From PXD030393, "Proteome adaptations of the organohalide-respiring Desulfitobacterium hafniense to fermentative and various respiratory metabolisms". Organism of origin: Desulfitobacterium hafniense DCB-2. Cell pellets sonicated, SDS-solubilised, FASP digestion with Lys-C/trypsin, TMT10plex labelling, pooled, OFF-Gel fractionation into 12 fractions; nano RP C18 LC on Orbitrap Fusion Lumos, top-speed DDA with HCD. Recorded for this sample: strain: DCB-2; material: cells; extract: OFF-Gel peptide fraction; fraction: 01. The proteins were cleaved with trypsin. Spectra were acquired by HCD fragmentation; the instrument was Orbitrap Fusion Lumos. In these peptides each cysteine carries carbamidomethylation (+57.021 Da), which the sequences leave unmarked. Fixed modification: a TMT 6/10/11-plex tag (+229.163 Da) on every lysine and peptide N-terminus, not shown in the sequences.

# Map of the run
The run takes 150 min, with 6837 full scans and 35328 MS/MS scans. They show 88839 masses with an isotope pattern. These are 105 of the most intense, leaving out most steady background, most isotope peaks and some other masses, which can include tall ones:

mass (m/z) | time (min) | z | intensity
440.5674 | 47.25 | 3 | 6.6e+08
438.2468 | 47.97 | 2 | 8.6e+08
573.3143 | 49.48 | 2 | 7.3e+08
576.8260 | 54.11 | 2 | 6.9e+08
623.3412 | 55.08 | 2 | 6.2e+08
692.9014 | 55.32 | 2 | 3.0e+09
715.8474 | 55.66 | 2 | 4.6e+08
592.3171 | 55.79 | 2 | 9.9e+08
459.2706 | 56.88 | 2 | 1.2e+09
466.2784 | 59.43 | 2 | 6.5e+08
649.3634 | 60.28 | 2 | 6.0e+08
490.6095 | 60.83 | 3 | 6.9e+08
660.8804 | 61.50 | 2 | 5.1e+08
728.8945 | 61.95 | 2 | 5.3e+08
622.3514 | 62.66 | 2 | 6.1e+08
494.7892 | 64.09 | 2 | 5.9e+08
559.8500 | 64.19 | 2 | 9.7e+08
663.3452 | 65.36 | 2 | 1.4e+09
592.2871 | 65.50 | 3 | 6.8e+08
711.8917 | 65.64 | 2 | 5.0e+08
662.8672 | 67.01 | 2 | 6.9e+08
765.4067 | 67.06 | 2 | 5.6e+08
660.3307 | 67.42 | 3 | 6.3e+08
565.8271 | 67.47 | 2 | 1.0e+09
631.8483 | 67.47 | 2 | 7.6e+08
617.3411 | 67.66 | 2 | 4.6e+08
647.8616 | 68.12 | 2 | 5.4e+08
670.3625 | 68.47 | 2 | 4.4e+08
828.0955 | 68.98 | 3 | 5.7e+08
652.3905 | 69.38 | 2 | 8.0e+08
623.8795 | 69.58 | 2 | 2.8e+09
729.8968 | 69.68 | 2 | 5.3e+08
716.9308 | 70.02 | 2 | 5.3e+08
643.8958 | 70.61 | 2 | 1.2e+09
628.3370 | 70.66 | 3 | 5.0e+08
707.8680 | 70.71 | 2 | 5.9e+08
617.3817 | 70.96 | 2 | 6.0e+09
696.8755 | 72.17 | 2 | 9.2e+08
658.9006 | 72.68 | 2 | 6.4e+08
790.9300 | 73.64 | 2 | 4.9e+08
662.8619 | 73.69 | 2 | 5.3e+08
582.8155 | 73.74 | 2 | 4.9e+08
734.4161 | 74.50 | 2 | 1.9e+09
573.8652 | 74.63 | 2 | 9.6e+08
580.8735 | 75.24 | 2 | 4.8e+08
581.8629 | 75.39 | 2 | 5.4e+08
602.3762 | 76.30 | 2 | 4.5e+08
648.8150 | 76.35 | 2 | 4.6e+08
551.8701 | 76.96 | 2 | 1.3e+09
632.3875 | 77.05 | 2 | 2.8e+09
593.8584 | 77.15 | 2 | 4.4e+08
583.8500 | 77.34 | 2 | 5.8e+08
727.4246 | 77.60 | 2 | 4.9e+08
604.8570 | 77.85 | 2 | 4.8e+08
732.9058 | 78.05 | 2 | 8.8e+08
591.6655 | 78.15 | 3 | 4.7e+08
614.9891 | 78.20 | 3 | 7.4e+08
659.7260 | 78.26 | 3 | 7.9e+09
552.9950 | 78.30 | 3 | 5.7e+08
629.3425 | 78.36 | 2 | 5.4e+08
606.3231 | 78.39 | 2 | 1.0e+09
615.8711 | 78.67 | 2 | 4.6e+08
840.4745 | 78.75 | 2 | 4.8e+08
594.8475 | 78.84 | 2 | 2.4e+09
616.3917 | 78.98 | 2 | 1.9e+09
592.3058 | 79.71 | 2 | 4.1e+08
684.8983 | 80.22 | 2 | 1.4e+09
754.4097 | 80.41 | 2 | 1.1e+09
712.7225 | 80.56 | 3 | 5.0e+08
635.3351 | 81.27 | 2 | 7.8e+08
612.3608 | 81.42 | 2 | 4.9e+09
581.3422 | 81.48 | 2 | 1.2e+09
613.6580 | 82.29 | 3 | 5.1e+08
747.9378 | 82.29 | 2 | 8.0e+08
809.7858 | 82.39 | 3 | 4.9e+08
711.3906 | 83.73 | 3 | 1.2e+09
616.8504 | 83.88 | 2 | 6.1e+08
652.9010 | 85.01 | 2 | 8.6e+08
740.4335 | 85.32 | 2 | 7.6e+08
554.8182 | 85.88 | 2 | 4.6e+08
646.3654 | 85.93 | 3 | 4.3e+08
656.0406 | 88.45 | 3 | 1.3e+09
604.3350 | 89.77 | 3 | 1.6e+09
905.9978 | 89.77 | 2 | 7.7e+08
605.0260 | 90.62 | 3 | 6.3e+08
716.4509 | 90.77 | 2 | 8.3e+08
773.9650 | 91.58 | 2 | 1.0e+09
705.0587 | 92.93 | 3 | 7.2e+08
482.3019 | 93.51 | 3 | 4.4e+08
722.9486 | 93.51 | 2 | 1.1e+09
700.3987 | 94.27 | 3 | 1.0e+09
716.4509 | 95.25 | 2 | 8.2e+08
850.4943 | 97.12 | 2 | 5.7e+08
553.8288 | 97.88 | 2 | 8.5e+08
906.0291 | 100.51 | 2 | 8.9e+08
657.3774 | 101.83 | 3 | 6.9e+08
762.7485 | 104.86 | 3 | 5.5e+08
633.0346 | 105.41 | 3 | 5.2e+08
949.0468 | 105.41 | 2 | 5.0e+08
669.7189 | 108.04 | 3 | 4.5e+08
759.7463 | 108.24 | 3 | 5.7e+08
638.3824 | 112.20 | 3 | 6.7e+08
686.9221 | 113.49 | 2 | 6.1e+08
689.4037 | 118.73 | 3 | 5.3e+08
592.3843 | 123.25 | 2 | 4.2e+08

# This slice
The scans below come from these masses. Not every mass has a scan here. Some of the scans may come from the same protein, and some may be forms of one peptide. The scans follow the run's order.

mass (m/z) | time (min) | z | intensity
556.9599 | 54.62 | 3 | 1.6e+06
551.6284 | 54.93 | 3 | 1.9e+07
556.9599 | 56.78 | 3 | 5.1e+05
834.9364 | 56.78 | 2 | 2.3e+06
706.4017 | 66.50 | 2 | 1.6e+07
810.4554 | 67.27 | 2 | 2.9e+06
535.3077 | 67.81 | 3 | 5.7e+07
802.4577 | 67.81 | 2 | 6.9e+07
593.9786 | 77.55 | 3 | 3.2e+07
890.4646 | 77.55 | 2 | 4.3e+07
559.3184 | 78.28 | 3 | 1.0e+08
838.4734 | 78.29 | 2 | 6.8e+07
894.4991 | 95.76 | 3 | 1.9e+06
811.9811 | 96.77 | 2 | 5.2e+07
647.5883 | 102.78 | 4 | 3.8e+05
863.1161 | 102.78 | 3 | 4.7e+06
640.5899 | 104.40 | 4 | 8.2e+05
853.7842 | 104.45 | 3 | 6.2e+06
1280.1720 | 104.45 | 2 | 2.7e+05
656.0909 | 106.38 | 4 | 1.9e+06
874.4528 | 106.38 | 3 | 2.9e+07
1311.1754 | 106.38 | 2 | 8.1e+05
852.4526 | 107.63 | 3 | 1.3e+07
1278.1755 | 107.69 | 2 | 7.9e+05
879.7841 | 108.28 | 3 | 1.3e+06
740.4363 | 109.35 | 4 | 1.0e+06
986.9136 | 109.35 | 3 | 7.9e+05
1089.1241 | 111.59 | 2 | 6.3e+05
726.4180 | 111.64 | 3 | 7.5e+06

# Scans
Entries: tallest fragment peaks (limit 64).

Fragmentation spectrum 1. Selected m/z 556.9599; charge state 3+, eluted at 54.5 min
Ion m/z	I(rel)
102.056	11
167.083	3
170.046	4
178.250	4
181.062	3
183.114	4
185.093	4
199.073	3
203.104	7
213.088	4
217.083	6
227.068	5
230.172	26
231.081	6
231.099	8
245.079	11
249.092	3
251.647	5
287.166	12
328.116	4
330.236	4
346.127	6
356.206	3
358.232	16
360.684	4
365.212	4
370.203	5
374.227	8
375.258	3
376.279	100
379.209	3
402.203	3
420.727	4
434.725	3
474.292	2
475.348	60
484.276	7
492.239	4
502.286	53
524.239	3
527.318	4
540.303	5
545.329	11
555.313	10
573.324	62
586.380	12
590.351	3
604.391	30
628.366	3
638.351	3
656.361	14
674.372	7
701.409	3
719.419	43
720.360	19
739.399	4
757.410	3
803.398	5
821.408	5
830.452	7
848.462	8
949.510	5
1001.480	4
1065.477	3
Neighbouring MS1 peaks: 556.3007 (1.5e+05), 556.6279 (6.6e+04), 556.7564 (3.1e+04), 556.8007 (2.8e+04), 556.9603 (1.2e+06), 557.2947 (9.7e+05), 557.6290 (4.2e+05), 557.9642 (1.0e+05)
Likeliest peptide: QQAM[+31.9898]TEDEVK, 0.90
From: peptidylprolyl isomerase (Dhaf_0132, B8FZB8)
Peak identities:
102.056 immonium E
203.104 int(TE-CO)
213.088 int(TE-H2O)
217.083 int(ED-CO)
227.068 int(ED-H2O)
230.172 intact tag
231.099 int(TE)
245.079 int(ED)
328.116 int(TED-H2O)
330.236 a1
346.127 int(TED)
358.232 b1
376.279 y1
475.348 y2
540.303 b3-NH3
586.380 y3-H2O
604.391 y3
701.409 y4-H2O
719.419 y4
720.360 b4
803.398 b5-H2O
821.408 b5
830.452 y5-H2O
848.462 y5
949.510 y6
1065.477 b7

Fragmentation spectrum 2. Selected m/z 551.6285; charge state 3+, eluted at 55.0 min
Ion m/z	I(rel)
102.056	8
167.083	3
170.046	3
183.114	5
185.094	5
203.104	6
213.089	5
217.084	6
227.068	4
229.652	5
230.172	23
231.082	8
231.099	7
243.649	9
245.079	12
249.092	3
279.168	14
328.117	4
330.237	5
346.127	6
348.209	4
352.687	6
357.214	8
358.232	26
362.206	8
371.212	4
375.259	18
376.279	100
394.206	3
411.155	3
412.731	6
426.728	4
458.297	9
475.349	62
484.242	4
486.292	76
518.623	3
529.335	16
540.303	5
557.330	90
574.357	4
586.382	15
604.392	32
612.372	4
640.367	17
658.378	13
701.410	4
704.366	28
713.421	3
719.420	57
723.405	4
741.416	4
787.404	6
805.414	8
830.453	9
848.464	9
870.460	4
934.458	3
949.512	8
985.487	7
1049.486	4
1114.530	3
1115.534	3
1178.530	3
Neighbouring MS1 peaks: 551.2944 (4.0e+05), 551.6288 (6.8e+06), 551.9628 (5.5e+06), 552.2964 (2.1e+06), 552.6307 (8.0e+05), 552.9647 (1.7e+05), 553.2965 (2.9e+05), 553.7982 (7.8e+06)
Compared with scan 1, this peptide measures about 15.99 Da lighter. Shared peaks include that scan's b1, y1, y2, y3, y4, y5 and y6. Moved by the same mass: that scan's b4 to 704.366, b5 to 805.414, b7 to 1049.486.
Likeliest peptide: QQAM[+15.9949]TEDEVK, 0.99
From: peptidylprolyl isomerase (Dhaf_0132, B8FZB8)
Peak identities:
102.056 immonium E
203.104 int(TE-CO)
213.089 int(TE-H2O)
217.084 int(ED-CO)
227.068 int(ED-H2O)
230.172 intact tag
231.082 int(M[+15.9949]T-H2O)
231.099 int(TE)
245.079 int(ED)
249.092 int(M[+15.9949]T)
328.117 int(TED-H2O)
330.237 a1
346.127 int(TED)
358.232 b1
376.279 y1
458.297 a2
475.349 y2
486.292 b2
529.335 a3
540.303 b3-NH3
557.330 b3
586.382 y3-H2O
604.392 y3
640.367 b4-CH4SO
701.410 y4-H2O
704.366 b4
719.420 y4
741.416 b5-CH4SO
787.404 b5-H2O
805.414 b5
830.453 y5-H2O
848.464 y5
870.460 b6-CH4SO
934.458 b6
949.512 y6
985.487 b7-CH4SO
1049.486 b7
1114.530 b8-CH4SO
1115.534 b8-CH4SO isotope
1178.530 b8

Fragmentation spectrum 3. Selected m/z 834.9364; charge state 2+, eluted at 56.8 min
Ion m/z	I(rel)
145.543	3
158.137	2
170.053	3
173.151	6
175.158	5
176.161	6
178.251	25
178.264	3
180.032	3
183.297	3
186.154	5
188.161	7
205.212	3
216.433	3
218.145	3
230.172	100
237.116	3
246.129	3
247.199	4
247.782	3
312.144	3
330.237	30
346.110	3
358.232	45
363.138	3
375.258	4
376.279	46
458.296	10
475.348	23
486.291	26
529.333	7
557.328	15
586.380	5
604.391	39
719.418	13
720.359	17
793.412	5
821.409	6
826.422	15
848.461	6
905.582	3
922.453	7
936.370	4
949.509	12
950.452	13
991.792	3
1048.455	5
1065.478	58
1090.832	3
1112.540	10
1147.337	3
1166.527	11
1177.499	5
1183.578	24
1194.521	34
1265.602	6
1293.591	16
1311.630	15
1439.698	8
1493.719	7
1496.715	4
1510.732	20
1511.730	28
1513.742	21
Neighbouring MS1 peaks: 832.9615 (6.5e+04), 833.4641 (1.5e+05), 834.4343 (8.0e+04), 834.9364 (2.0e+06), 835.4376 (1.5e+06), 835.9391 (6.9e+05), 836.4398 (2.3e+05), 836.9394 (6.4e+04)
The same neutral mass as scan 1, at another charge, but 2 min later. The peaks in common include scan 1's b5, b7, y1, y2, y3, y4, y5 and y6.
Likeliest peptide: QQAM[+31.9898]TEDEVK, 0.90
From: peptidylprolyl isomerase (Dhaf_0132, B8FZB8)
Peak identities:
230.172 intact tag
330.237 a1
358.232 b1
363.138 int(QAM[+31.9898])
376.279 y1
458.296 a2
475.348 y2
486.291 b2
529.333 a3
557.328 b3
586.380 y3-H2O
604.391 y3
719.418 y4
720.359 b4
793.412 a5
821.409 b5
826.422 p-NH3++
848.461 y5
922.453 a6
949.509 y6
950.452 b6
1048.455 b7-NH3
1065.478 b7
1112.540 y7
1166.527 a8
1177.499 b8-NH3
1183.578 y8
1194.521 b8
1265.602 a9
1293.591 b9
1311.630 y9

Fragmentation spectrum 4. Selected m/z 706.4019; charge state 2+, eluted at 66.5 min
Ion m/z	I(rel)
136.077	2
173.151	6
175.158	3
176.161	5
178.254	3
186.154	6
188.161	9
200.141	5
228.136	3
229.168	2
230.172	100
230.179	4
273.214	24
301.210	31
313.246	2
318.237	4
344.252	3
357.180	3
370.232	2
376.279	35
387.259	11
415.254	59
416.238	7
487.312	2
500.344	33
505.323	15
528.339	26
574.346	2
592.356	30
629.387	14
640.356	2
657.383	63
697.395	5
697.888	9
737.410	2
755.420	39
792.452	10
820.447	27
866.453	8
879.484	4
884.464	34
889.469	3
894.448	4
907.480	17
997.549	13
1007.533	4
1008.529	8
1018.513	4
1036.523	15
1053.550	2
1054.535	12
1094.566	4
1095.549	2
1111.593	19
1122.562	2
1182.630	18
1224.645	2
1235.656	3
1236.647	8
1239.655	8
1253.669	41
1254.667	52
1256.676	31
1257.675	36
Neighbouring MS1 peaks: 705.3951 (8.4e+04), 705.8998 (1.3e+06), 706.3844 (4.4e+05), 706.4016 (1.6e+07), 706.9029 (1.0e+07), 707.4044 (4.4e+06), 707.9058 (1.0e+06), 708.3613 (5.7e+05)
Likeliest peptide: ANIEYSEK, 0.99
From: peptidylprolyl isomerase (Dhaf_0132, B8FZB8)
Peak identities:
136.077 immonium Y
200.141 int(NI-CO)
228.136 int(NI)
230.172 intact tag
273.214 a1
301.210 b1
357.180 int(NIE)
376.279 y1
387.259 a2
415.254 b2
487.312 y2-H2O
500.344 a3
505.323 y2
528.339 b3
574.346 y3-H2O
592.356 y3
629.387 a4
640.356 b4-NH3
657.383 b4
697.395 p-H2O++
697.888 p-NH3++
737.410 y4-H2O
755.420 y4
792.452 a5
820.447 b5
866.453 y5-H2O
879.484 a6
884.464 y5
889.469 b6-H2O
907.480 b6
997.549 y6
1008.529 a7
1018.513 b7-H2O
1036.523 b7
1094.566 y7-NH3
1111.593 y7

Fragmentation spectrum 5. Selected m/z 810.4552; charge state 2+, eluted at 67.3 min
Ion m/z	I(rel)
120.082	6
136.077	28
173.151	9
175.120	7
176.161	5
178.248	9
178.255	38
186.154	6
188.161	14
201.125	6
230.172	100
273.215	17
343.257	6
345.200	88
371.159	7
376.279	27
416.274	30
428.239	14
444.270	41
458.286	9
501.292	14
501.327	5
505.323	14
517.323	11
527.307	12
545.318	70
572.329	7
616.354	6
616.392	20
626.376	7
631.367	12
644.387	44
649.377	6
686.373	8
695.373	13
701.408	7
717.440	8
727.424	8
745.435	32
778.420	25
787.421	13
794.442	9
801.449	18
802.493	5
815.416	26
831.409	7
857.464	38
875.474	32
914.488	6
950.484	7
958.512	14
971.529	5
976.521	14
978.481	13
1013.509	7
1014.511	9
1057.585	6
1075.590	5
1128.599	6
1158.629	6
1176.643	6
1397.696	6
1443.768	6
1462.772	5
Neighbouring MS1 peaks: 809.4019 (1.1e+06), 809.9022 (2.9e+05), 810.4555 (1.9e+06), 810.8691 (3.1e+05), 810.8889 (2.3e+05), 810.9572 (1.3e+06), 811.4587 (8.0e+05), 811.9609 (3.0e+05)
Likeliest peptide: no confident match

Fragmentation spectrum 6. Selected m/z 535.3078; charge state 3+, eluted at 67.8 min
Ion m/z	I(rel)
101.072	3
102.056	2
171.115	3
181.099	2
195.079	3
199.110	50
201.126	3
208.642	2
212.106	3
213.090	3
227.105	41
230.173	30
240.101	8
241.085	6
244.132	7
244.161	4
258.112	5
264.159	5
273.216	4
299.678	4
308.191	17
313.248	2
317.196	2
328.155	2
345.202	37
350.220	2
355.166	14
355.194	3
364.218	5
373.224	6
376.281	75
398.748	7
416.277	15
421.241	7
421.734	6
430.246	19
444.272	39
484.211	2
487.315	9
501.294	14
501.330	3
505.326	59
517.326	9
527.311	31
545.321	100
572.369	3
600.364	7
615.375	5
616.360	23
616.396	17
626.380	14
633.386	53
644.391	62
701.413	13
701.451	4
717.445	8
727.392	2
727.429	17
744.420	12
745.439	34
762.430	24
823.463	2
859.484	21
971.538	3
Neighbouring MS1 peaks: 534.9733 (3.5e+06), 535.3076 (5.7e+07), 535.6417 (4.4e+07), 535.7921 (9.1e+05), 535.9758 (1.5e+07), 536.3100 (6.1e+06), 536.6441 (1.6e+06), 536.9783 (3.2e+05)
Likeliest peptide: DVTVTPEQEK, 0.99
From: peptidylprolyl isomerase (Dhaf_0132, B8FZB8)
Peak identities:
101.072 immonium Q
102.056 immonium E
171.115 int(TP-CO)
181.099 int(TP-H2O)
199.110 int(TP)
201.126 int(VT)
227.105 int(PE)
230.173 intact tag
240.101 int(EQ-H2O)
244.161 y2-H2O++
258.112 int(EQ)
308.191 y3-H2O++
317.196 y3++
328.155 int(TPE)
345.202 b1
355.166 int(PEQ)
376.281 y1
416.277 a2
421.241 y5-H2O++
421.734 y5-NH3++
430.246 y5++
444.272 b2
484.211 int(PEQE)
487.315 y2-H2O
505.326 y2
517.326 a3
527.311 b3-H2O
545.321 b3
615.375 y3-H2O
616.360 y3-NH3
616.396 a4
626.380 b4-H2O
633.386 y3
644.391 b4
717.445 a5
727.429 b5-H2O
744.420 y4-H2O
745.439 b5
762.430 y4
859.484 y5
971.538 b7

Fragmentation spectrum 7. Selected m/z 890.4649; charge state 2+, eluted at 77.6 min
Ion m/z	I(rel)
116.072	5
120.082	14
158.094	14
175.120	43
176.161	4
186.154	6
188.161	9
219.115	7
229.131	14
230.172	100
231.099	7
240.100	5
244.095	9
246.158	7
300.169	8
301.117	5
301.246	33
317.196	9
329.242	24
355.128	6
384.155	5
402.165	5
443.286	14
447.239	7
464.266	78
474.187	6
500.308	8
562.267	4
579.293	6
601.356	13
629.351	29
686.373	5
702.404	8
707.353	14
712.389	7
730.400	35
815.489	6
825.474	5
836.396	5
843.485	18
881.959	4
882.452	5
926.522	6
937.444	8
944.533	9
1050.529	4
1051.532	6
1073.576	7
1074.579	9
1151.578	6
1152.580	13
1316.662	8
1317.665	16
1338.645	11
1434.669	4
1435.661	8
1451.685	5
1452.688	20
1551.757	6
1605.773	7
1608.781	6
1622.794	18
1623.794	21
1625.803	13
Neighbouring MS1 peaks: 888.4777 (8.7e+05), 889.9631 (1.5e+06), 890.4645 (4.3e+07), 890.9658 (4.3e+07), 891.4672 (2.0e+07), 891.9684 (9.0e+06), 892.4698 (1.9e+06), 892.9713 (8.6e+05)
Likeliest peptide: VNGETITEQDFAAR, 0.99
From: peptidylprolyl isomerase (Dhaf_0132, B8FZB8)
Peak identities:
120.082 immonium F
158.094 y1-NH3
175.120 y1
219.115 int(FA)
229.131 y2-NH3
230.172 intact tag
231.099 int(ET)
244.095 int(QD)
246.158 y2
300.169 y3-NH3
301.117 int(NGE)
301.246 a1
317.196 y3
329.242 b1
402.165 int(NGET)
443.286 b2
447.239 y4-NH3
464.266 y4
474.187 int(TEQD)
500.308 b3
562.267 y5-NH3
579.293 y5
601.356 a4
629.351 b4
702.404 a5
707.353 y6
712.389 b5-H2O
730.400 b5
815.489 a6
825.474 b6-H2O
836.396 y7
843.485 b6
881.959 p-NH3++
926.522 b7-H2O
937.444 y8
944.533 b7
1050.529 y9
1073.576 b8
1074.579 b8 isotope
1151.578 y10
1316.662 b10
1434.669 y13-NH3
1451.685 y13

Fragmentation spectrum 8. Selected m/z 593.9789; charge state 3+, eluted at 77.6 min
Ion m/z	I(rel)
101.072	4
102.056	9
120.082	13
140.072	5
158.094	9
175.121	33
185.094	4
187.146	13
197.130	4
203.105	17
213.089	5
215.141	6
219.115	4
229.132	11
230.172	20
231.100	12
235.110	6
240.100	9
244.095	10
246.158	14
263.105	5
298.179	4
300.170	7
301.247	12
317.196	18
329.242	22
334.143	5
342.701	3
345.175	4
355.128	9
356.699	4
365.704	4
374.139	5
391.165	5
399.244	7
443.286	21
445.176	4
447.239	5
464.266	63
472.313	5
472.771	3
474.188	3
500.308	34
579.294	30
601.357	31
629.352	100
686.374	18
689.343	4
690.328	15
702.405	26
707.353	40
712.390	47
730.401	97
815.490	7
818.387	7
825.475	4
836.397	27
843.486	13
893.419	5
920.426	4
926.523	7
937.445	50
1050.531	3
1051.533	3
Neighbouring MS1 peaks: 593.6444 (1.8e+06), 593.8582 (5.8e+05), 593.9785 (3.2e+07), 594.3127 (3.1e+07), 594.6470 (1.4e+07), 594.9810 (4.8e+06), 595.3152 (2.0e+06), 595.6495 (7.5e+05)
Same neutral mass as scan 7, in a different charge state and at about the same time. Shared peaks include that scan's y2, y3, y4, y5, y6, y7, y8 and y9.
Likeliest peptide: VNGETITEQDFAAR, 0.99
From: peptidylprolyl isomerase (Dhaf_0132, B8FZB8)
Peak identities:
101.072 immonium Q
102.056 immonium E
120.082 immonium F
158.094 y1-NH3
175.121 y1
187.146 int(TI-CO)
197.130 int(TI-H2O)
203.105 int(ET-CO)
213.089 int(ET-H2O)
215.141 int(TI)
219.115 int(FA)
229.132 y2-NH3
230.172 intact tag
231.100 int(ET)
235.110 int(DF-CO)
244.095 int(QD)
246.158 y2
263.105 int(DF)
300.170 y3-NH3
301.247 a1
317.196 y3
329.242 b1
334.143 int(DFA)
345.175 y6-H2O++
391.165 int(QDF)
443.286 b2
447.239 y4-NH3
464.266 y4
472.313 a3
474.188 int(TEQD)
500.308 b3
579.294 y5
601.357 a4
629.352 b4
689.343 y6-H2O
690.328 y6-NH3
702.405 a5
707.353 y6
712.390 b5-H2O
730.401 b5
815.490 a6
818.387 y7-H2O
825.475 b6-H2O
836.397 y7
843.486 b6
920.426 y8-NH3
926.523 b7-H2O
937.445 y8
1050.531 y9
1051.533 y9 isotope

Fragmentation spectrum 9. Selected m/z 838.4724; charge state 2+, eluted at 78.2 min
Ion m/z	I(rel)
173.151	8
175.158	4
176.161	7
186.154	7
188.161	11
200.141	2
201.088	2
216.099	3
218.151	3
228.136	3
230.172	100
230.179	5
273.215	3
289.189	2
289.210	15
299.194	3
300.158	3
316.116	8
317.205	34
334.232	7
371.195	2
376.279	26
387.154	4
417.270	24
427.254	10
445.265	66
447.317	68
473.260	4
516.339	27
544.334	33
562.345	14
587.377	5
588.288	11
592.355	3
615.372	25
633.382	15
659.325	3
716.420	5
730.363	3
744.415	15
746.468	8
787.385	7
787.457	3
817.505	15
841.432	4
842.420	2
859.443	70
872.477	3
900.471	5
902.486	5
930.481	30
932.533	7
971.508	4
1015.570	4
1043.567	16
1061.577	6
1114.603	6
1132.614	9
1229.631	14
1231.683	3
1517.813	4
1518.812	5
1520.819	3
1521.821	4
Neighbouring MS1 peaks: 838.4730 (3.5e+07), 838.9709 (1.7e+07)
Likeliest peptide: SQVAEDALADAK, 0.99
From: peptidylprolyl isomerase (Dhaf_0132, B8FZB8)
Peak identities:
200.141 int(QV-CO)
201.088 int(AE)
228.136 int(QV)
230.172 intact tag
289.210 a1
300.158 int(VAE)
316.116 int(AED)
317.205 b1
371.195 int(DALA)
376.279 y1
387.154 int(AEDA)
417.270 a2
427.254 b2-H2O
445.265 b2
447.317 y2
516.339 a3
544.334 b3
562.345 y3
587.377 a4
615.372 b4
633.382 y4
716.420 a5
744.415 b5
746.468 y5
817.505 y6
841.432 b6-H2O
842.420 b6-NH3
859.443 b6
902.486 a7
930.481 b7
932.533 y7
1015.570 a8
1043.567 b8
1061.577 y8
1114.603 b9
1132.614 y9
1229.631 b10
1231.683 y10

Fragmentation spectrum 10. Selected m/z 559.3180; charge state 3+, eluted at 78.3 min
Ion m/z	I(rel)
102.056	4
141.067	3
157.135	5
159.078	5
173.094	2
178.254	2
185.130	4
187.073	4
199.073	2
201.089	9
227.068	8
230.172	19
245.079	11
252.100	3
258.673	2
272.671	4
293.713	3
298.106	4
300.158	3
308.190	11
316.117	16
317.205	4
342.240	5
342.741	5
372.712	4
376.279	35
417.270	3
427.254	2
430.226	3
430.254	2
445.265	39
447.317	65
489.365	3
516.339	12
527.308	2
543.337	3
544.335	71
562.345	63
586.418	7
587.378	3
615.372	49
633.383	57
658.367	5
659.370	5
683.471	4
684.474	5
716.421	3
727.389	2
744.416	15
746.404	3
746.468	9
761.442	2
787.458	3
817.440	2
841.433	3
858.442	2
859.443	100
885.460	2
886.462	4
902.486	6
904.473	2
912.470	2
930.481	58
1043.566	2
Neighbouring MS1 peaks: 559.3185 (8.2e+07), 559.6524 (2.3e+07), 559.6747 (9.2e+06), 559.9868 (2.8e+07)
Same neutral mass as scan 9, in a different charge state and at about the same time. The peaks in common include that scan's b6, b7, b8, y1, y2, y3, y4 and y5.
Likeliest peptide: SQVAEDALADAK, 0.99
From: peptidylprolyl isomerase (Dhaf_0132, B8FZB8)
Peak identities:
102.056 immonium E
157.135 int(AL-CO)
159.078 int(DA-CO)
173.094 int(AE-CO)
185.130 int(AL)
187.073 int(DA)
201.089 int(AE)
227.068 int(ED-H2O)
230.172 intact tag
245.079 int(ED)
272.671 y3-H2O++
298.106 int(AED-H2O)
300.158 int(VAE)
308.190 y4-H2O++
316.117 int(AED)
317.205 b1
376.279 y1
417.270 a2
427.254 b2-H2O
445.265 b2
447.317 y2
516.339 a3
527.308 b3-NH3
544.335 b3
562.345 y3
587.378 a4
615.372 b4
633.383 y4
716.421 a5
727.389 b5-NH3
744.416 b5
746.468 y5
841.433 b6-H2O
859.443 b6
902.486 a7
912.470 b7-H2O
930.481 b7
1043.566 b8

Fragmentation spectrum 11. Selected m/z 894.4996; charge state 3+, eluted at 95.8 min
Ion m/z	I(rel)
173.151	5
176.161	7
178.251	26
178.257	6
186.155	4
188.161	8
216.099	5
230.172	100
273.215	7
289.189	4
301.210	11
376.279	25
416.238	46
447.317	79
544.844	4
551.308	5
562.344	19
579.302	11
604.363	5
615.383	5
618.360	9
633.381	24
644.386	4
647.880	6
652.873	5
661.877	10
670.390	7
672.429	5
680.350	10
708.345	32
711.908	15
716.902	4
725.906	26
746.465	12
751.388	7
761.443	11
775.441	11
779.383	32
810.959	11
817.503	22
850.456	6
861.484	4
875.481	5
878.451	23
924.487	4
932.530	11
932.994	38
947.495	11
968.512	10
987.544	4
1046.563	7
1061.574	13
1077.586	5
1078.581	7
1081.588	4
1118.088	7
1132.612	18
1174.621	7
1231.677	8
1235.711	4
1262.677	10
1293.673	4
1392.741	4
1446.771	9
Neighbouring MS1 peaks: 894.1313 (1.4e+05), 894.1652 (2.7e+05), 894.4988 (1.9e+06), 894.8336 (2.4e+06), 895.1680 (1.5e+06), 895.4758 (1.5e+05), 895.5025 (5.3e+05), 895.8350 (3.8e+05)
Relative to scan 10, the neutral mass is about 1005.54 Da heavier. Shared peaks include that scan's y1, y2, y3, y4 and y5.
Likeliest peptide: ADYEAVKSQVAEDALADAK, 0.99
From: peptidylprolyl isomerase (Dhaf_0132, B8FZB8)
Peak identities:
216.099 int(SQ)
230.172 intact tag
273.215 a1
301.210 b1
376.279 y1
416.238 b2
447.317 y2
551.308 a3
562.344 y3
579.302 b3
618.360 b7++
633.381 y4
652.873 b8-H2O++
661.877 b8++
672.429 int(VKSQ)
680.350 a4
708.345 b4
716.902 b9-H2O++
725.906 b9++
746.465 y5
751.388 a5
775.441 b10++
779.383 b5
810.959 b11++
817.503 y6
850.456 a6
875.481 b12++
878.451 b6
924.487 b13-NH3++
932.530 y7
932.994 b13++
968.512 b14++
1061.574 y8
1118.088 b17++
1132.612 y9
1231.677 y10
1235.711 b7
1446.771 y12

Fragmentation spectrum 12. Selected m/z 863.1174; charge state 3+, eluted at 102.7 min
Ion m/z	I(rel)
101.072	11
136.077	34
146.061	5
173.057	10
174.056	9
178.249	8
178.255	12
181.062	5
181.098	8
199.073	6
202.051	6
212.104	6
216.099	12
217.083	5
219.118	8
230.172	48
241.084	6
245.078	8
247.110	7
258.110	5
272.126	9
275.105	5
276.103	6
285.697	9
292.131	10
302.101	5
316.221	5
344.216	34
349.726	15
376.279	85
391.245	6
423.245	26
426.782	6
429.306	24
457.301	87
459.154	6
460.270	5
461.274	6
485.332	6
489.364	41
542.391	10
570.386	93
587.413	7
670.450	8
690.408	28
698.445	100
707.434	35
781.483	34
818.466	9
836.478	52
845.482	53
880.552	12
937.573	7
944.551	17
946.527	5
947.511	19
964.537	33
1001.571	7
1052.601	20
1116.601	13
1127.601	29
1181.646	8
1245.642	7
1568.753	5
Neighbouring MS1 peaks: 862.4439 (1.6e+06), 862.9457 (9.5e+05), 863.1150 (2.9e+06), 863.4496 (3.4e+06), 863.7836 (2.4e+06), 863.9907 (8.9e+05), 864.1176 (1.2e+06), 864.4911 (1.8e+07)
Likeliest peptide: NIIQM[+15.9949]VGDESQYQEW[+31.9898]LK, 0.90
From: peptidylprolyl isomerase (Dhaf_0132, B8FZB8)
Peak identities:
101.072 immonium Q
136.077 immonium Y
173.057 int(GD)
199.073 int(ES-H2O)
216.099 int(SQ)
217.083 int(ES)
230.172 intact tag
245.078 int(DE)
258.110 int(QE)
272.126 int(VGD)
276.103 int(QM[+15.9949])
292.131 int(QY)
302.101 int(GDE)
316.221 a1
344.216 b1
376.279 y1
429.306 a2
457.301 b2
489.364 y2
542.391 a3
570.386 b3
670.450 a4
690.408 y3-NH3
698.445 b4
707.434 y3
781.483 b5-CH4SO
818.466 y4-H2O
836.478 y4
845.482 b5
880.552 b6-CH4SO
937.573 b7-CH4SO
944.551 b6
946.527 y5-H2O
947.511 y5-NH3
964.537 y5
1001.571 b7
1052.601 b8-CH4SO
1116.601 b8
1127.601 y6
1181.646 b9-CH4SO
1245.642 b9
1568.753 y10-H2O

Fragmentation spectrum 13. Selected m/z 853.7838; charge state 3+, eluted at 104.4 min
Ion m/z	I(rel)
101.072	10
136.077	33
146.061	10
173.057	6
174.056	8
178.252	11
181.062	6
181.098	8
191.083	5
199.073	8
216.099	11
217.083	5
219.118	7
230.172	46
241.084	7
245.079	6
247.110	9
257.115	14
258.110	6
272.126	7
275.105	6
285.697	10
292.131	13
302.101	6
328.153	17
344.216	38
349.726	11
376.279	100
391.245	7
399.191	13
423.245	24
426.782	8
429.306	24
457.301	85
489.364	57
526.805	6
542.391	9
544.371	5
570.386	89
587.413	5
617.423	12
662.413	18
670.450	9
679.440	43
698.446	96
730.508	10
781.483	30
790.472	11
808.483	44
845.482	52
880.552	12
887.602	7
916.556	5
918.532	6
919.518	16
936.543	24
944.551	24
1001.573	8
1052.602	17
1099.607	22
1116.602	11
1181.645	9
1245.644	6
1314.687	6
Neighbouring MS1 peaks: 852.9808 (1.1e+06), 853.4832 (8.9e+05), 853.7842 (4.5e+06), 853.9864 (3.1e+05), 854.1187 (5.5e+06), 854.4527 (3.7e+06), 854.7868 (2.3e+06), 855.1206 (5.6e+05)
Compared with scan 12, the neutral mass is about 28.00 Da lighter. The peaks in common include scan 12's b4, b5, b6, b7, b8, b9, y1 and y2. Moved by the same mass: scan 12's y3 to 679.440, y4 to 808.483, y5 to 936.543, y6 to 1099.607.
Likeliest peptide: NIIQM[+15.9949]VGDESQYQEW[+3.9949]LK, 0.90
From: peptidylprolyl isomerase (Dhaf_0132, B8FZB8)
Peak identities:
101.072 immonium Q
136.077 immonium Y
173.057 int(GD)
199.073 int(ES-H2O)
216.099 int(SQ)
217.083 int(ES)
230.172 intact tag
245.079 int(DE)
258.110 int(QE)
272.126 int(VGD)
292.131 int(QY)
302.101 int(GDE)
344.216 b1
376.279 y1
429.306 a2
457.301 b2
489.364 y2
542.391 a3
570.386 b3
662.413 y3-NH3
670.450 a4
679.440 y3
698.446 b4
781.483 b5-CH4SO
790.472 y4-H2O
808.483 y4
845.482 b5
880.552 b6-CH4SO
916.556 a6
918.532 y5-H2O
919.518 y5-NH3
936.543 y5
944.551 b6
1001.573 b7
1052.602 b8-CH4SO
1099.607 y6
1116.602 b8
1181.645 b9-CH4SO
1245.644 b9

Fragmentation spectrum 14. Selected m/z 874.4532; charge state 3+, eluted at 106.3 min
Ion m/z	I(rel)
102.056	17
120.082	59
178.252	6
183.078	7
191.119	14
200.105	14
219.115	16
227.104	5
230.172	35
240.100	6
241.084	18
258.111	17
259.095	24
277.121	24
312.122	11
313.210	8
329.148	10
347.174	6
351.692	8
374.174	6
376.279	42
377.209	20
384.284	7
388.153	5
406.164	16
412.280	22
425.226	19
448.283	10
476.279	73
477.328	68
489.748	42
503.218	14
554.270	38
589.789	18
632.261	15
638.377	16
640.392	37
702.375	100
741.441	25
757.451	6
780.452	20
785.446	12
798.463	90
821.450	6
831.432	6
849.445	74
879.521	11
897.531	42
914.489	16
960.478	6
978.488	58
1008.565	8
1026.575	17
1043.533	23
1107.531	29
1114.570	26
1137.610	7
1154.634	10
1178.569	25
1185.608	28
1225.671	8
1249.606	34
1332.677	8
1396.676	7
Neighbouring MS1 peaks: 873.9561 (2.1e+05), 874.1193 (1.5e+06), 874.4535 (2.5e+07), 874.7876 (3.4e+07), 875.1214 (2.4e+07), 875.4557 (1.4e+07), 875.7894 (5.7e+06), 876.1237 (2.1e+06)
Likeliest peptide: M[+15.9949]VPEFEEAAFAQEVGTYTK, 0.99
From: peptidylprolyl isomerase (Dhaf_0132, B8FZB8)
Peak identities:
102.056 immonium E
120.082 immonium F
191.119 int(AF-CO)
200.105 int(AQ)
219.115 int(AF)
227.104 int(PE)
230.172 intact tag
240.100 int(QE-H2O)
241.084 int(EE-H2O)
258.111 int(QE)
259.095 int(EE)
277.121 int(EF)
329.148 int(AQE)
347.174 int(FAQ)
374.174 int(PEF)
376.279 y1
377.209 b1
388.153 int(EFE-H2O)
406.164 int(EFE)
412.280 b2-CH4SO
448.283 a2
476.279 b2
477.328 y2
503.218 int(PEFE)
632.261 int(PEFEE)
638.377 b4-CH4SO
640.392 y3
702.375 b4
741.441 y4
780.452 y5-H2O
785.446 b5-CH4SO
798.463 y5
821.450 a5
831.432 b5-H2O
849.445 b5
879.521 y6-H2O
897.531 y6
914.489 b6-CH4SO
978.488 b6
1008.565 y7-H2O
1026.575 y7
1043.533 b7-CH4SO
1107.531 b7
1114.570 y18-NH3++
1137.610 y8-NH3
1154.634 y8
1178.569 b8
1185.608 b9-CH4SO
1225.671 y9
1249.606 b9
1332.677 b10-CH4SO
1396.676 b10

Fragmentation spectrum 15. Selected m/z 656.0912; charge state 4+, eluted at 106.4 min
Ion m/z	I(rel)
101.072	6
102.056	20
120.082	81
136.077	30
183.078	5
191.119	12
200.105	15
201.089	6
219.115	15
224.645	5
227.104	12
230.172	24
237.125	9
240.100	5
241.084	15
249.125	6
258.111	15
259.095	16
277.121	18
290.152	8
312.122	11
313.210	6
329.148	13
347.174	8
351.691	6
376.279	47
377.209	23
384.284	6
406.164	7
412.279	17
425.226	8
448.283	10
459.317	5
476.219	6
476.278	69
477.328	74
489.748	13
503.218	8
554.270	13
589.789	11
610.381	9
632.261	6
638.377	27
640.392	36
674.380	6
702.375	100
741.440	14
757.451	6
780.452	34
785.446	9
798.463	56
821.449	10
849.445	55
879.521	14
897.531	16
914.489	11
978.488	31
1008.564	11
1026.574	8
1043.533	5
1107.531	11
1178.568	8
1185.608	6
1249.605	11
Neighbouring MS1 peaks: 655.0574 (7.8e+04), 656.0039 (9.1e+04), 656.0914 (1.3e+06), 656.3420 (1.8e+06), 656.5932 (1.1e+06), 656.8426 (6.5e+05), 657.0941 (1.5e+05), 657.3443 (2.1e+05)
Same neutral mass as scan 14, at another charge and at about the same time. The peaks in common include scan 14's b9, y1, y2, y3, y4, y5, y6 and y7.
Likeliest peptide: M[+15.9949]VPEFEEAAFAQEVGTYTK, 0.99
From: peptidylprolyl isomerase (Dhaf_0132, B8FZB8)
Peak identities:
101.072 immonium Q
102.056 immonium E
120.082 immonium F
136.077 immonium Y
183.078 int(EA-H2O)
191.119 int(AF-CO)
200.105 int(AQ)
201.089 int(EA)
219.115 int(AF)
227.104 int(PE)
230.172 intact tag
240.100 int(QE-H2O)
241.084 int(EE-H2O)
249.125 int(EF-CO)
258.111 int(QE)
259.095 int(EE)
277.121 int(EF)
290.152 int(AAF)
329.148 int(AQE)
347.174 int(FAQ)
376.279 y1
377.209 b1
406.164 int(EFE)
412.279 b2-CH4SO
448.283 a2
459.317 y2-H2O
476.219 int(FAQE)
476.278 b2
477.328 y2
503.218 int(PEFE)
632.261 int(PEFEE)
638.377 b4-CH4SO
640.392 y3
674.380 a4
702.375 b4
741.440 y4
780.452 y5-H2O
785.446 b5-CH4SO
798.463 y5
821.449 a5
849.445 b5
879.521 y6-H2O
897.531 y6
914.489 b6-CH4SO
978.488 b6
1008.564 y7-H2O
1026.574 y7
1043.533 b7-CH4SO
1107.531 b7
1178.568 b8
1185.608 b9-CH4SO
1249.605 b9

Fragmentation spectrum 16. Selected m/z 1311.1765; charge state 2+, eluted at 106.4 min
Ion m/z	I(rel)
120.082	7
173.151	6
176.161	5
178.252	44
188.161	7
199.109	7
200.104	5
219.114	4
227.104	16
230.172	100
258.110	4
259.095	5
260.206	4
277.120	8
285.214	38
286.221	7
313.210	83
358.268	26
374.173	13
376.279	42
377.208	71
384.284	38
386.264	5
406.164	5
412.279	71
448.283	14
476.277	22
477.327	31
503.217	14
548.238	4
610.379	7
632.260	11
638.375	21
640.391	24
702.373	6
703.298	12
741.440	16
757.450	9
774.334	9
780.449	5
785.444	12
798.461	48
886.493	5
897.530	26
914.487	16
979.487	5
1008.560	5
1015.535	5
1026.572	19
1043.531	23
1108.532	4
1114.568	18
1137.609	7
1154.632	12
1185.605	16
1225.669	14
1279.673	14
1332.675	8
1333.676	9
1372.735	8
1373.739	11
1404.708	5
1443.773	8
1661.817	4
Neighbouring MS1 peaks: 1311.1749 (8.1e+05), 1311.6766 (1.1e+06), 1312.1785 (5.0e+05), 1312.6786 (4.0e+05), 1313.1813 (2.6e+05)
Same neutral mass as scan 14, at another charge and at about the same time. Recurring here: that scan's y2, y3, y4, y5, y6, y7, y8 and y9.
Likeliest peptide: M[+15.9949]VPEFEEAAFAQEVGTYTK, 0.99
From: peptidylprolyl isomerase (Dhaf_0132, B8FZB8)
Peak identities:
120.082 immonium F
230.172 intact tag
358.268 y1-H2O
374.173 int(PEF)
376.279 y1
377.208 b1
406.164 int(EFE)
412.279 b2-CH4SO
448.283 a2
476.277 b2
477.327 y2
503.217 int(PEFE)
632.260 int(PEFEE)
638.375 b4-CH4SO
640.391 y3
702.373 b4
703.298 int(PEFEEA)
741.440 y4
780.449 y5-H2O
785.444 b5-CH4SO
798.461 y5
897.530 y6
914.487 b6-CH4SO
1008.560 y7-H2O
1026.572 y7
1043.531 b7-CH4SO
1114.568 y18-NH3++
1137.609 y8-NH3
1154.632 y8
1185.605 b9-CH4SO
1225.669 y9
1332.675 b10-CH4SO
1333.676 b10-CH4SO isotope
1372.735 y10
1373.739 y10 isotope
1443.773 y11

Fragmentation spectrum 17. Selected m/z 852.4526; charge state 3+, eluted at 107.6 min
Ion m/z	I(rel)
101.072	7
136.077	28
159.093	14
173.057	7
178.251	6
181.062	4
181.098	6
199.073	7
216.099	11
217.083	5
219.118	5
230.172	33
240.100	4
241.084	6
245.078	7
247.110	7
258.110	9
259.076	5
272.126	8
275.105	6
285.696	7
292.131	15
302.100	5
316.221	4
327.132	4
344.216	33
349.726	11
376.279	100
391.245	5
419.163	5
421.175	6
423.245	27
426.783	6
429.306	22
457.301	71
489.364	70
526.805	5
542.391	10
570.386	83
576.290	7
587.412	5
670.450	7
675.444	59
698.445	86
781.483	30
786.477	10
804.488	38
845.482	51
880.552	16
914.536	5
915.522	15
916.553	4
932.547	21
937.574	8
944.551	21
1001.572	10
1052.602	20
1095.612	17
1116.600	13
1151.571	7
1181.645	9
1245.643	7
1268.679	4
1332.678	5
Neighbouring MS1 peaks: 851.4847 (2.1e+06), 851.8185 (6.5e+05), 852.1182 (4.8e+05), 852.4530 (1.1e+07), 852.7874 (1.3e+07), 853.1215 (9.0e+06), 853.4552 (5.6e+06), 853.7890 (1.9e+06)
Against scan 13, this peptide measures about 3.99 Da lighter. Shared peaks include that scan's b4, b5, b6, b7, b8, b9, y1 and y2. Moved by the same mass: that scan's y3 to 675.444, y4 to 804.488, y5 to 932.547, y6 to 1095.612.
Likeliest peptide: NIIQM[+15.9949]VGDESQYQEWLK, 0.99
From: peptidylprolyl isomerase (Dhaf_0132, B8FZB8)
Peak identities:
101.072 immonium Q
136.077 immonium Y
159.093 immonium W
173.057 int(GD)
199.073 int(ES-H2O)
216.099 int(SQ)
217.083 int(ES)
230.172 intact tag
240.100 int(QE-H2O)
245.078 int(DE)
258.110 int(QE)
272.126 int(VGD)
292.131 int(QY)
302.100 int(GDE)
316.221 a1
344.216 b1
376.279 y1
419.163 int(M[+15.9949]VGD)
421.175 int(YQE)
429.306 a2
457.301 b2
489.364 y2
542.391 a3
570.386 b3
670.450 a4
675.444 y3
698.445 b4
781.483 b5-CH4SO
786.477 y4-H2O
804.488 y4
845.482 b5
880.552 b6-CH4SO
914.536 y5-H2O
915.522 y5-NH3
916.553 a6
932.547 y5
937.574 b7-CH4SO
944.551 b6
1001.572 b7
1052.602 b8-CH4SO
1095.612 y6
1116.600 b8
1181.645 b9-CH4SO
1245.643 b9
1268.679 b10-CH4SO
1332.678 b10

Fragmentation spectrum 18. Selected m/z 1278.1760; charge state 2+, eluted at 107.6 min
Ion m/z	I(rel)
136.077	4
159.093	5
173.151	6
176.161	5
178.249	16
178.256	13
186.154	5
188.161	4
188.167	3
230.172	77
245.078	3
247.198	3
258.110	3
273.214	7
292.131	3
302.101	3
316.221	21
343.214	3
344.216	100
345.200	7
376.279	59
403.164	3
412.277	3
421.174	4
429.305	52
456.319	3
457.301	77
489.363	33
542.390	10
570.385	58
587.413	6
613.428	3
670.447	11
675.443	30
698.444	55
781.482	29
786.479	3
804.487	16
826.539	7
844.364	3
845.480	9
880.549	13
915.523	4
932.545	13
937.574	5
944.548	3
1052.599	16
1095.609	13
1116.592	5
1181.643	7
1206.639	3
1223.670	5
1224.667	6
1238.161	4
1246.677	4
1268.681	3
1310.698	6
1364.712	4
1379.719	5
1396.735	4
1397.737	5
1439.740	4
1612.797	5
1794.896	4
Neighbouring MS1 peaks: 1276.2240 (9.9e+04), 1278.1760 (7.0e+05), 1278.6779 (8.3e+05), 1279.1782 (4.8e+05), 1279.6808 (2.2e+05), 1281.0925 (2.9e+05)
Same neutral mass as scan 17, in a different charge state and at about the same time. Shared peaks include that scan's b6, b8, y1, y2, y3, y4, y5 and y6.
Likeliest peptide: NIIQM[+15.9949]VGDESQYQEWLK, 0.99
From: peptidylprolyl isomerase (Dhaf_0132, B8FZB8)
Peak identities:
136.077 immonium Y
159.093 immonium W
230.172 intact tag
245.078 int(DE)
258.110 int(QE)
292.131 int(QY)
302.101 int(GDE)
316.221 a1
344.216 b1
376.279 y1
403.164 int(YQE-H2O)
421.174 int(YQE)
429.305 a2
457.301 b2
489.363 y2
542.390 a3
570.385 b3
670.447 a4
675.443 y3
698.444 b4
781.482 b5-CH4SO
786.479 y4-H2O
804.487 y4
845.480 b5
880.549 b6-CH4SO
915.523 y5-NH3
932.545 y5
937.574 b7-CH4SO
944.548 b6
1052.599 b8-CH4SO
1095.609 y6
1116.592 b8
1181.643 b9-CH4SO
1206.639 y7-NH3
1223.670 y7
1224.667 y7 isotope
1268.681 b10-CH4SO
1310.698 y8
1396.735 b11-CH4SO
1397.737 b11-CH4SO isotope
1439.740 y9

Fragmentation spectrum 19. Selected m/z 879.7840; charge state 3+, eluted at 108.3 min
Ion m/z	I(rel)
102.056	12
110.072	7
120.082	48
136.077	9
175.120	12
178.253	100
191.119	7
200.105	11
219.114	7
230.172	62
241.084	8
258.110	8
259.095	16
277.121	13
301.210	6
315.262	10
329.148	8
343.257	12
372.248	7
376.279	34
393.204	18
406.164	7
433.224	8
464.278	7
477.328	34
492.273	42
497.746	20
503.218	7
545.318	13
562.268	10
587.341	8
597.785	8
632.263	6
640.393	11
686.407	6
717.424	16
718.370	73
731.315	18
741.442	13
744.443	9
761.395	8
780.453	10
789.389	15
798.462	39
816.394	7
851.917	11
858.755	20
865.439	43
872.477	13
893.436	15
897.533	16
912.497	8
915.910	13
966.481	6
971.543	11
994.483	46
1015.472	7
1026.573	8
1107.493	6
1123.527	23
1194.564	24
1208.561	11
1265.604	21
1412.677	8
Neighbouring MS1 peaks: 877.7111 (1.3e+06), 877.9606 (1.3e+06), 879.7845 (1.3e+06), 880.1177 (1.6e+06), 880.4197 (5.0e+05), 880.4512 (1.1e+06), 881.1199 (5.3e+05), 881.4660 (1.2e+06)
Against scan 16, the neutral mass is about 15.99 Da heavier. Recurring here: that scan's y1, y2, y3, y4, y5, y6 and y7. Moved by the same mass: scan 16's b1 to 393.204, b2 to 492.273, b4 to 718.370.
Likeliest peptide: M[+31.9898]VPEFEEAAFAQEVGTYTK, 0.90
From: peptidylprolyl isomerase (Dhaf_0132, B8FZB8)
Peak identities:
102.056 immonium E
120.082 immonium F
136.077 immonium Y
191.119 int(AF-CO)
200.105 int(AQ)
219.114 int(AF)
230.172 intact tag
241.084 int(EE-H2O)
258.110 int(QE)
259.095 int(EE)
277.121 int(EF)
329.148 int(AQE)
376.279 y1
393.204 b1
406.164 int(EFE)
464.278 a2
477.328 y2
492.273 b2
503.218 int(PEFE)
632.263 int(PEFEE)
640.393 y3
718.370 b4
741.442 y4
780.453 y5-H2O
798.462 y5
865.439 b5
897.533 y6
994.483 b6
1026.573 y7
1123.527 b7
1194.564 b8
1265.604 b9
1412.677 b10

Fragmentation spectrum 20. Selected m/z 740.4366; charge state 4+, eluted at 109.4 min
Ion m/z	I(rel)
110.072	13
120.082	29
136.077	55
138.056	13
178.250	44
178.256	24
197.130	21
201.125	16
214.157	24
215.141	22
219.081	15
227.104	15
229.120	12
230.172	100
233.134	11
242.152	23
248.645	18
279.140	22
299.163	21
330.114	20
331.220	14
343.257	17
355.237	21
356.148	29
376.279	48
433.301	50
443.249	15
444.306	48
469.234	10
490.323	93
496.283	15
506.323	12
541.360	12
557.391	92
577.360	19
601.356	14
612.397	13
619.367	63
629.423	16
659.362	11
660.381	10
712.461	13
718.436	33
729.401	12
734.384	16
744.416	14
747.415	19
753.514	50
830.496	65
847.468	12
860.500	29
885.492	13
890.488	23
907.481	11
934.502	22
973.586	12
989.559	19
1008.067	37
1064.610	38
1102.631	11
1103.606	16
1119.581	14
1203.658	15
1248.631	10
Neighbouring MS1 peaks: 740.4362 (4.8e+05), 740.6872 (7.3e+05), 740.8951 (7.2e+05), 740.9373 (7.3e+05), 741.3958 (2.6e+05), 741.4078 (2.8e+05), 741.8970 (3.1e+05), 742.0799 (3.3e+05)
Likeliest peptide: TLLPVYGDDVKPEELIVEGGK, 0.99
From: Extracellular solute-binding protein family 3 (Dhaf_4582, B8FWT5)
Peak identities:
136.077 immonium Y
197.130 int(PV)
201.125 int(VE-CO)
227.104 int(PE)
229.120 int(VE)
230.172 intact tag
331.220 b1
356.148 int(PEE)
376.279 y1
433.301 y2
444.306 b2
469.234 int(PEEL)
490.323 y3
557.391 b3
601.356 y4-H2O
619.367 y4
718.436 y5
753.514 b5
830.496 b11++
1008.067 b14++
1064.610 b15++
1103.606 y16++
1203.658 b9

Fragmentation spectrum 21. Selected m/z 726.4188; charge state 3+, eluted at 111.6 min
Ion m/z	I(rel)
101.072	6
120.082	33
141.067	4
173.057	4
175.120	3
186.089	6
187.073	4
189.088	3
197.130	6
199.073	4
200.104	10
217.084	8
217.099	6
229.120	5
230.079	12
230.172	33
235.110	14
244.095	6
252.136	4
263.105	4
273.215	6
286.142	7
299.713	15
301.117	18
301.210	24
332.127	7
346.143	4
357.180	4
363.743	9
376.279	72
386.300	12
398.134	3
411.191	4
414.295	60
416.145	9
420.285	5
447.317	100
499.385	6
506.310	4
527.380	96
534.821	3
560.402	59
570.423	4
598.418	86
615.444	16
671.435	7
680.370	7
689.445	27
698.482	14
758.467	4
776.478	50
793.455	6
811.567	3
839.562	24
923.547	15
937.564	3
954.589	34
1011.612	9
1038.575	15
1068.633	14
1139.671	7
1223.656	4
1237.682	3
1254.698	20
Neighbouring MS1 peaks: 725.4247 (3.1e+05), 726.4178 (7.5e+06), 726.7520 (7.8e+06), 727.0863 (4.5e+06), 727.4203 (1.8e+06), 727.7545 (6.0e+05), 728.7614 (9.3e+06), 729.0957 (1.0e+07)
Likeliest peptide: AIIAQLDGGADFSELAK, 0.99
From: peptidylprolyl isomerase (Dhaf_0132, B8FZB8)
Peak identities:
101.072 immonium Q
120.082 immonium F
173.057 int(DG)
186.089 int(GGA)
187.073 int(AD)
189.088 int(SE-CO)
199.073 int(SE-H2O)
200.104 int(AQ)
217.084 int(SE)
217.099 int(FS-H2O)
229.120 int(LD)
230.079 int(DGG)
230.172 intact tag
235.110 int(FS)
244.095 int(GAD)
263.105 int(DF)
273.215 a1
286.142 int(LDG)
301.117 int(DGGA)
301.210 b1
357.180 int(QLD)
376.279 y1
386.300 a2
414.295 b2
447.317 y2
499.385 a3
527.380 b3
560.402 y3
570.423 a4
598.418 b4
671.435 y4-H2O
689.445 y4
758.467 y5-H2O
776.478 y5
811.567 a6
839.562 b6
923.547 y6
937.564 b7-NH3
954.589 b7
1011.612 b8
1038.575 y7
1068.633 b9
1139.671 b10
1223.656 y10
1237.682 b11-NH3
1254.698 b11

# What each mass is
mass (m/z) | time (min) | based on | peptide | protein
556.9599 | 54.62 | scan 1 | QQAM[+31.9898]TEDEVK | peptidylprolyl isomerase (B8FZB8)
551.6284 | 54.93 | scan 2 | QQAM[+15.9949]TEDEVK | peptidylprolyl isomerase (B8FZB8)
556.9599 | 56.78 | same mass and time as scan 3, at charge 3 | QQAM[+31.9898]TEDEVK | peptidylprolyl isomerase (B8FZB8)
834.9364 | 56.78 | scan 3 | QQAM[+31.9898]TEDEVK | peptidylprolyl isomerase (B8FZB8)
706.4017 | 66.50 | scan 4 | ANIEYSEK | peptidylprolyl isomerase (B8FZB8)
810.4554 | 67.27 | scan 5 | unassigned | -
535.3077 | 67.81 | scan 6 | DVTVTPEQEK | peptidylprolyl isomerase (B8FZB8)
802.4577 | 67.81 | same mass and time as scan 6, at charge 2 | DVTVTPEQEK | peptidylprolyl isomerase (B8FZB8)
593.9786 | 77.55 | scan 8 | VNGETITEQDFAAR | peptidylprolyl isomerase (B8FZB8)
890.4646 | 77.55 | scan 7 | VNGETITEQDFAAR | peptidylprolyl isomerase (B8FZB8)
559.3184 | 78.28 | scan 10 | SQVAEDALADAK | peptidylprolyl isomerase (B8FZB8)
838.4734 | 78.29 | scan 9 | SQVAEDALADAK | peptidylprolyl isomerase (B8FZB8)
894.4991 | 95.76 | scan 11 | ADYEAVKSQVAEDALADAK | peptidylprolyl isomerase (B8FZB8)
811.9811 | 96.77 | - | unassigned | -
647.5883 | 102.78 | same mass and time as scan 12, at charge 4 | NIIQM[+15.9949]VGDESQYQEW[+31.9898]LK | peptidylprolyl isomerase (B8FZB8)
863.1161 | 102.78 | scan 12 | NIIQM[+15.9949]VGDESQYQEW[+31.9898]LK | peptidylprolyl isomerase (B8FZB8)
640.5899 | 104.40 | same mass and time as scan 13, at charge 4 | NIIQM[+15.9949]VGDESQYQEW[+3.9949]LK | peptidylprolyl isomerase (B8FZB8)
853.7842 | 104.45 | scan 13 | NIIQM[+15.9949]VGDESQYQEW[+3.9949]LK | peptidylprolyl isomerase (B8FZB8)
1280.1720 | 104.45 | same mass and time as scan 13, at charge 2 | NIIQM[+15.9949]VGDESQYQEW[+3.9949]LK | peptidylprolyl isomerase (B8FZB8)
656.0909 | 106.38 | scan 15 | M[+15.9949]VPEFEEAAFAQEVGTYTK | peptidylprolyl isomerase (B8FZB8)
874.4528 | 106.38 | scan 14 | M[+15.9949]VPEFEEAAFAQEVGTYTK | peptidylprolyl isomerase (B8FZB8)
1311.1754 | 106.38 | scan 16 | M[+15.9949]VPEFEEAAFAQEVGTYTK | peptidylprolyl isomerase (B8FZB8)
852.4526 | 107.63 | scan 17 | NIIQM[+15.9949]VGDESQYQEWLK | peptidylprolyl isomerase (B8FZB8)
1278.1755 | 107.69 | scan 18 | NIIQM[+15.9949]VGDESQYQEWLK | peptidylprolyl isomerase (B8FZB8)
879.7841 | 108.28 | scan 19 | M[+31.9898]VPEFEEAAFAQEVGTYTK | peptidylprolyl isomerase (B8FZB8)
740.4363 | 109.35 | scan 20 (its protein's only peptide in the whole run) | TLLPVYGDDVKPEELIVEGGK | Extracellular solute-binding protein family 3 (B8FWT5) (rests on one peptide)
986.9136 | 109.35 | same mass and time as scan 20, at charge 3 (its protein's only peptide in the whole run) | TLLPVYGDDVKPEELIVEGGK | Extracellular solute-binding protein family 3 (B8FWT5) (rests on one peptide)
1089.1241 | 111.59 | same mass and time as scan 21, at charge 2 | AIIAQLDGGADFSELAK | peptidylprolyl isomerase (B8FZB8)
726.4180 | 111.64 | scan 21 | AIIAQLDGGADFSELAK | peptidylprolyl isomerase (B8FZB8)

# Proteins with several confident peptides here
- Scans 1, 2, 3, 4, 6, 7, 8, 9, 10, 11, 12, 13, 14, 15, 16, 17, 18, 19 and 21: 9 peptides of peptidylprolyl isomerase (Dhaf_0132, B8FZB8). These scans cover residues 33-46, 109-135, 147-156, 188-204, 227-245, 268-286 and 303-310 of its 315 residues.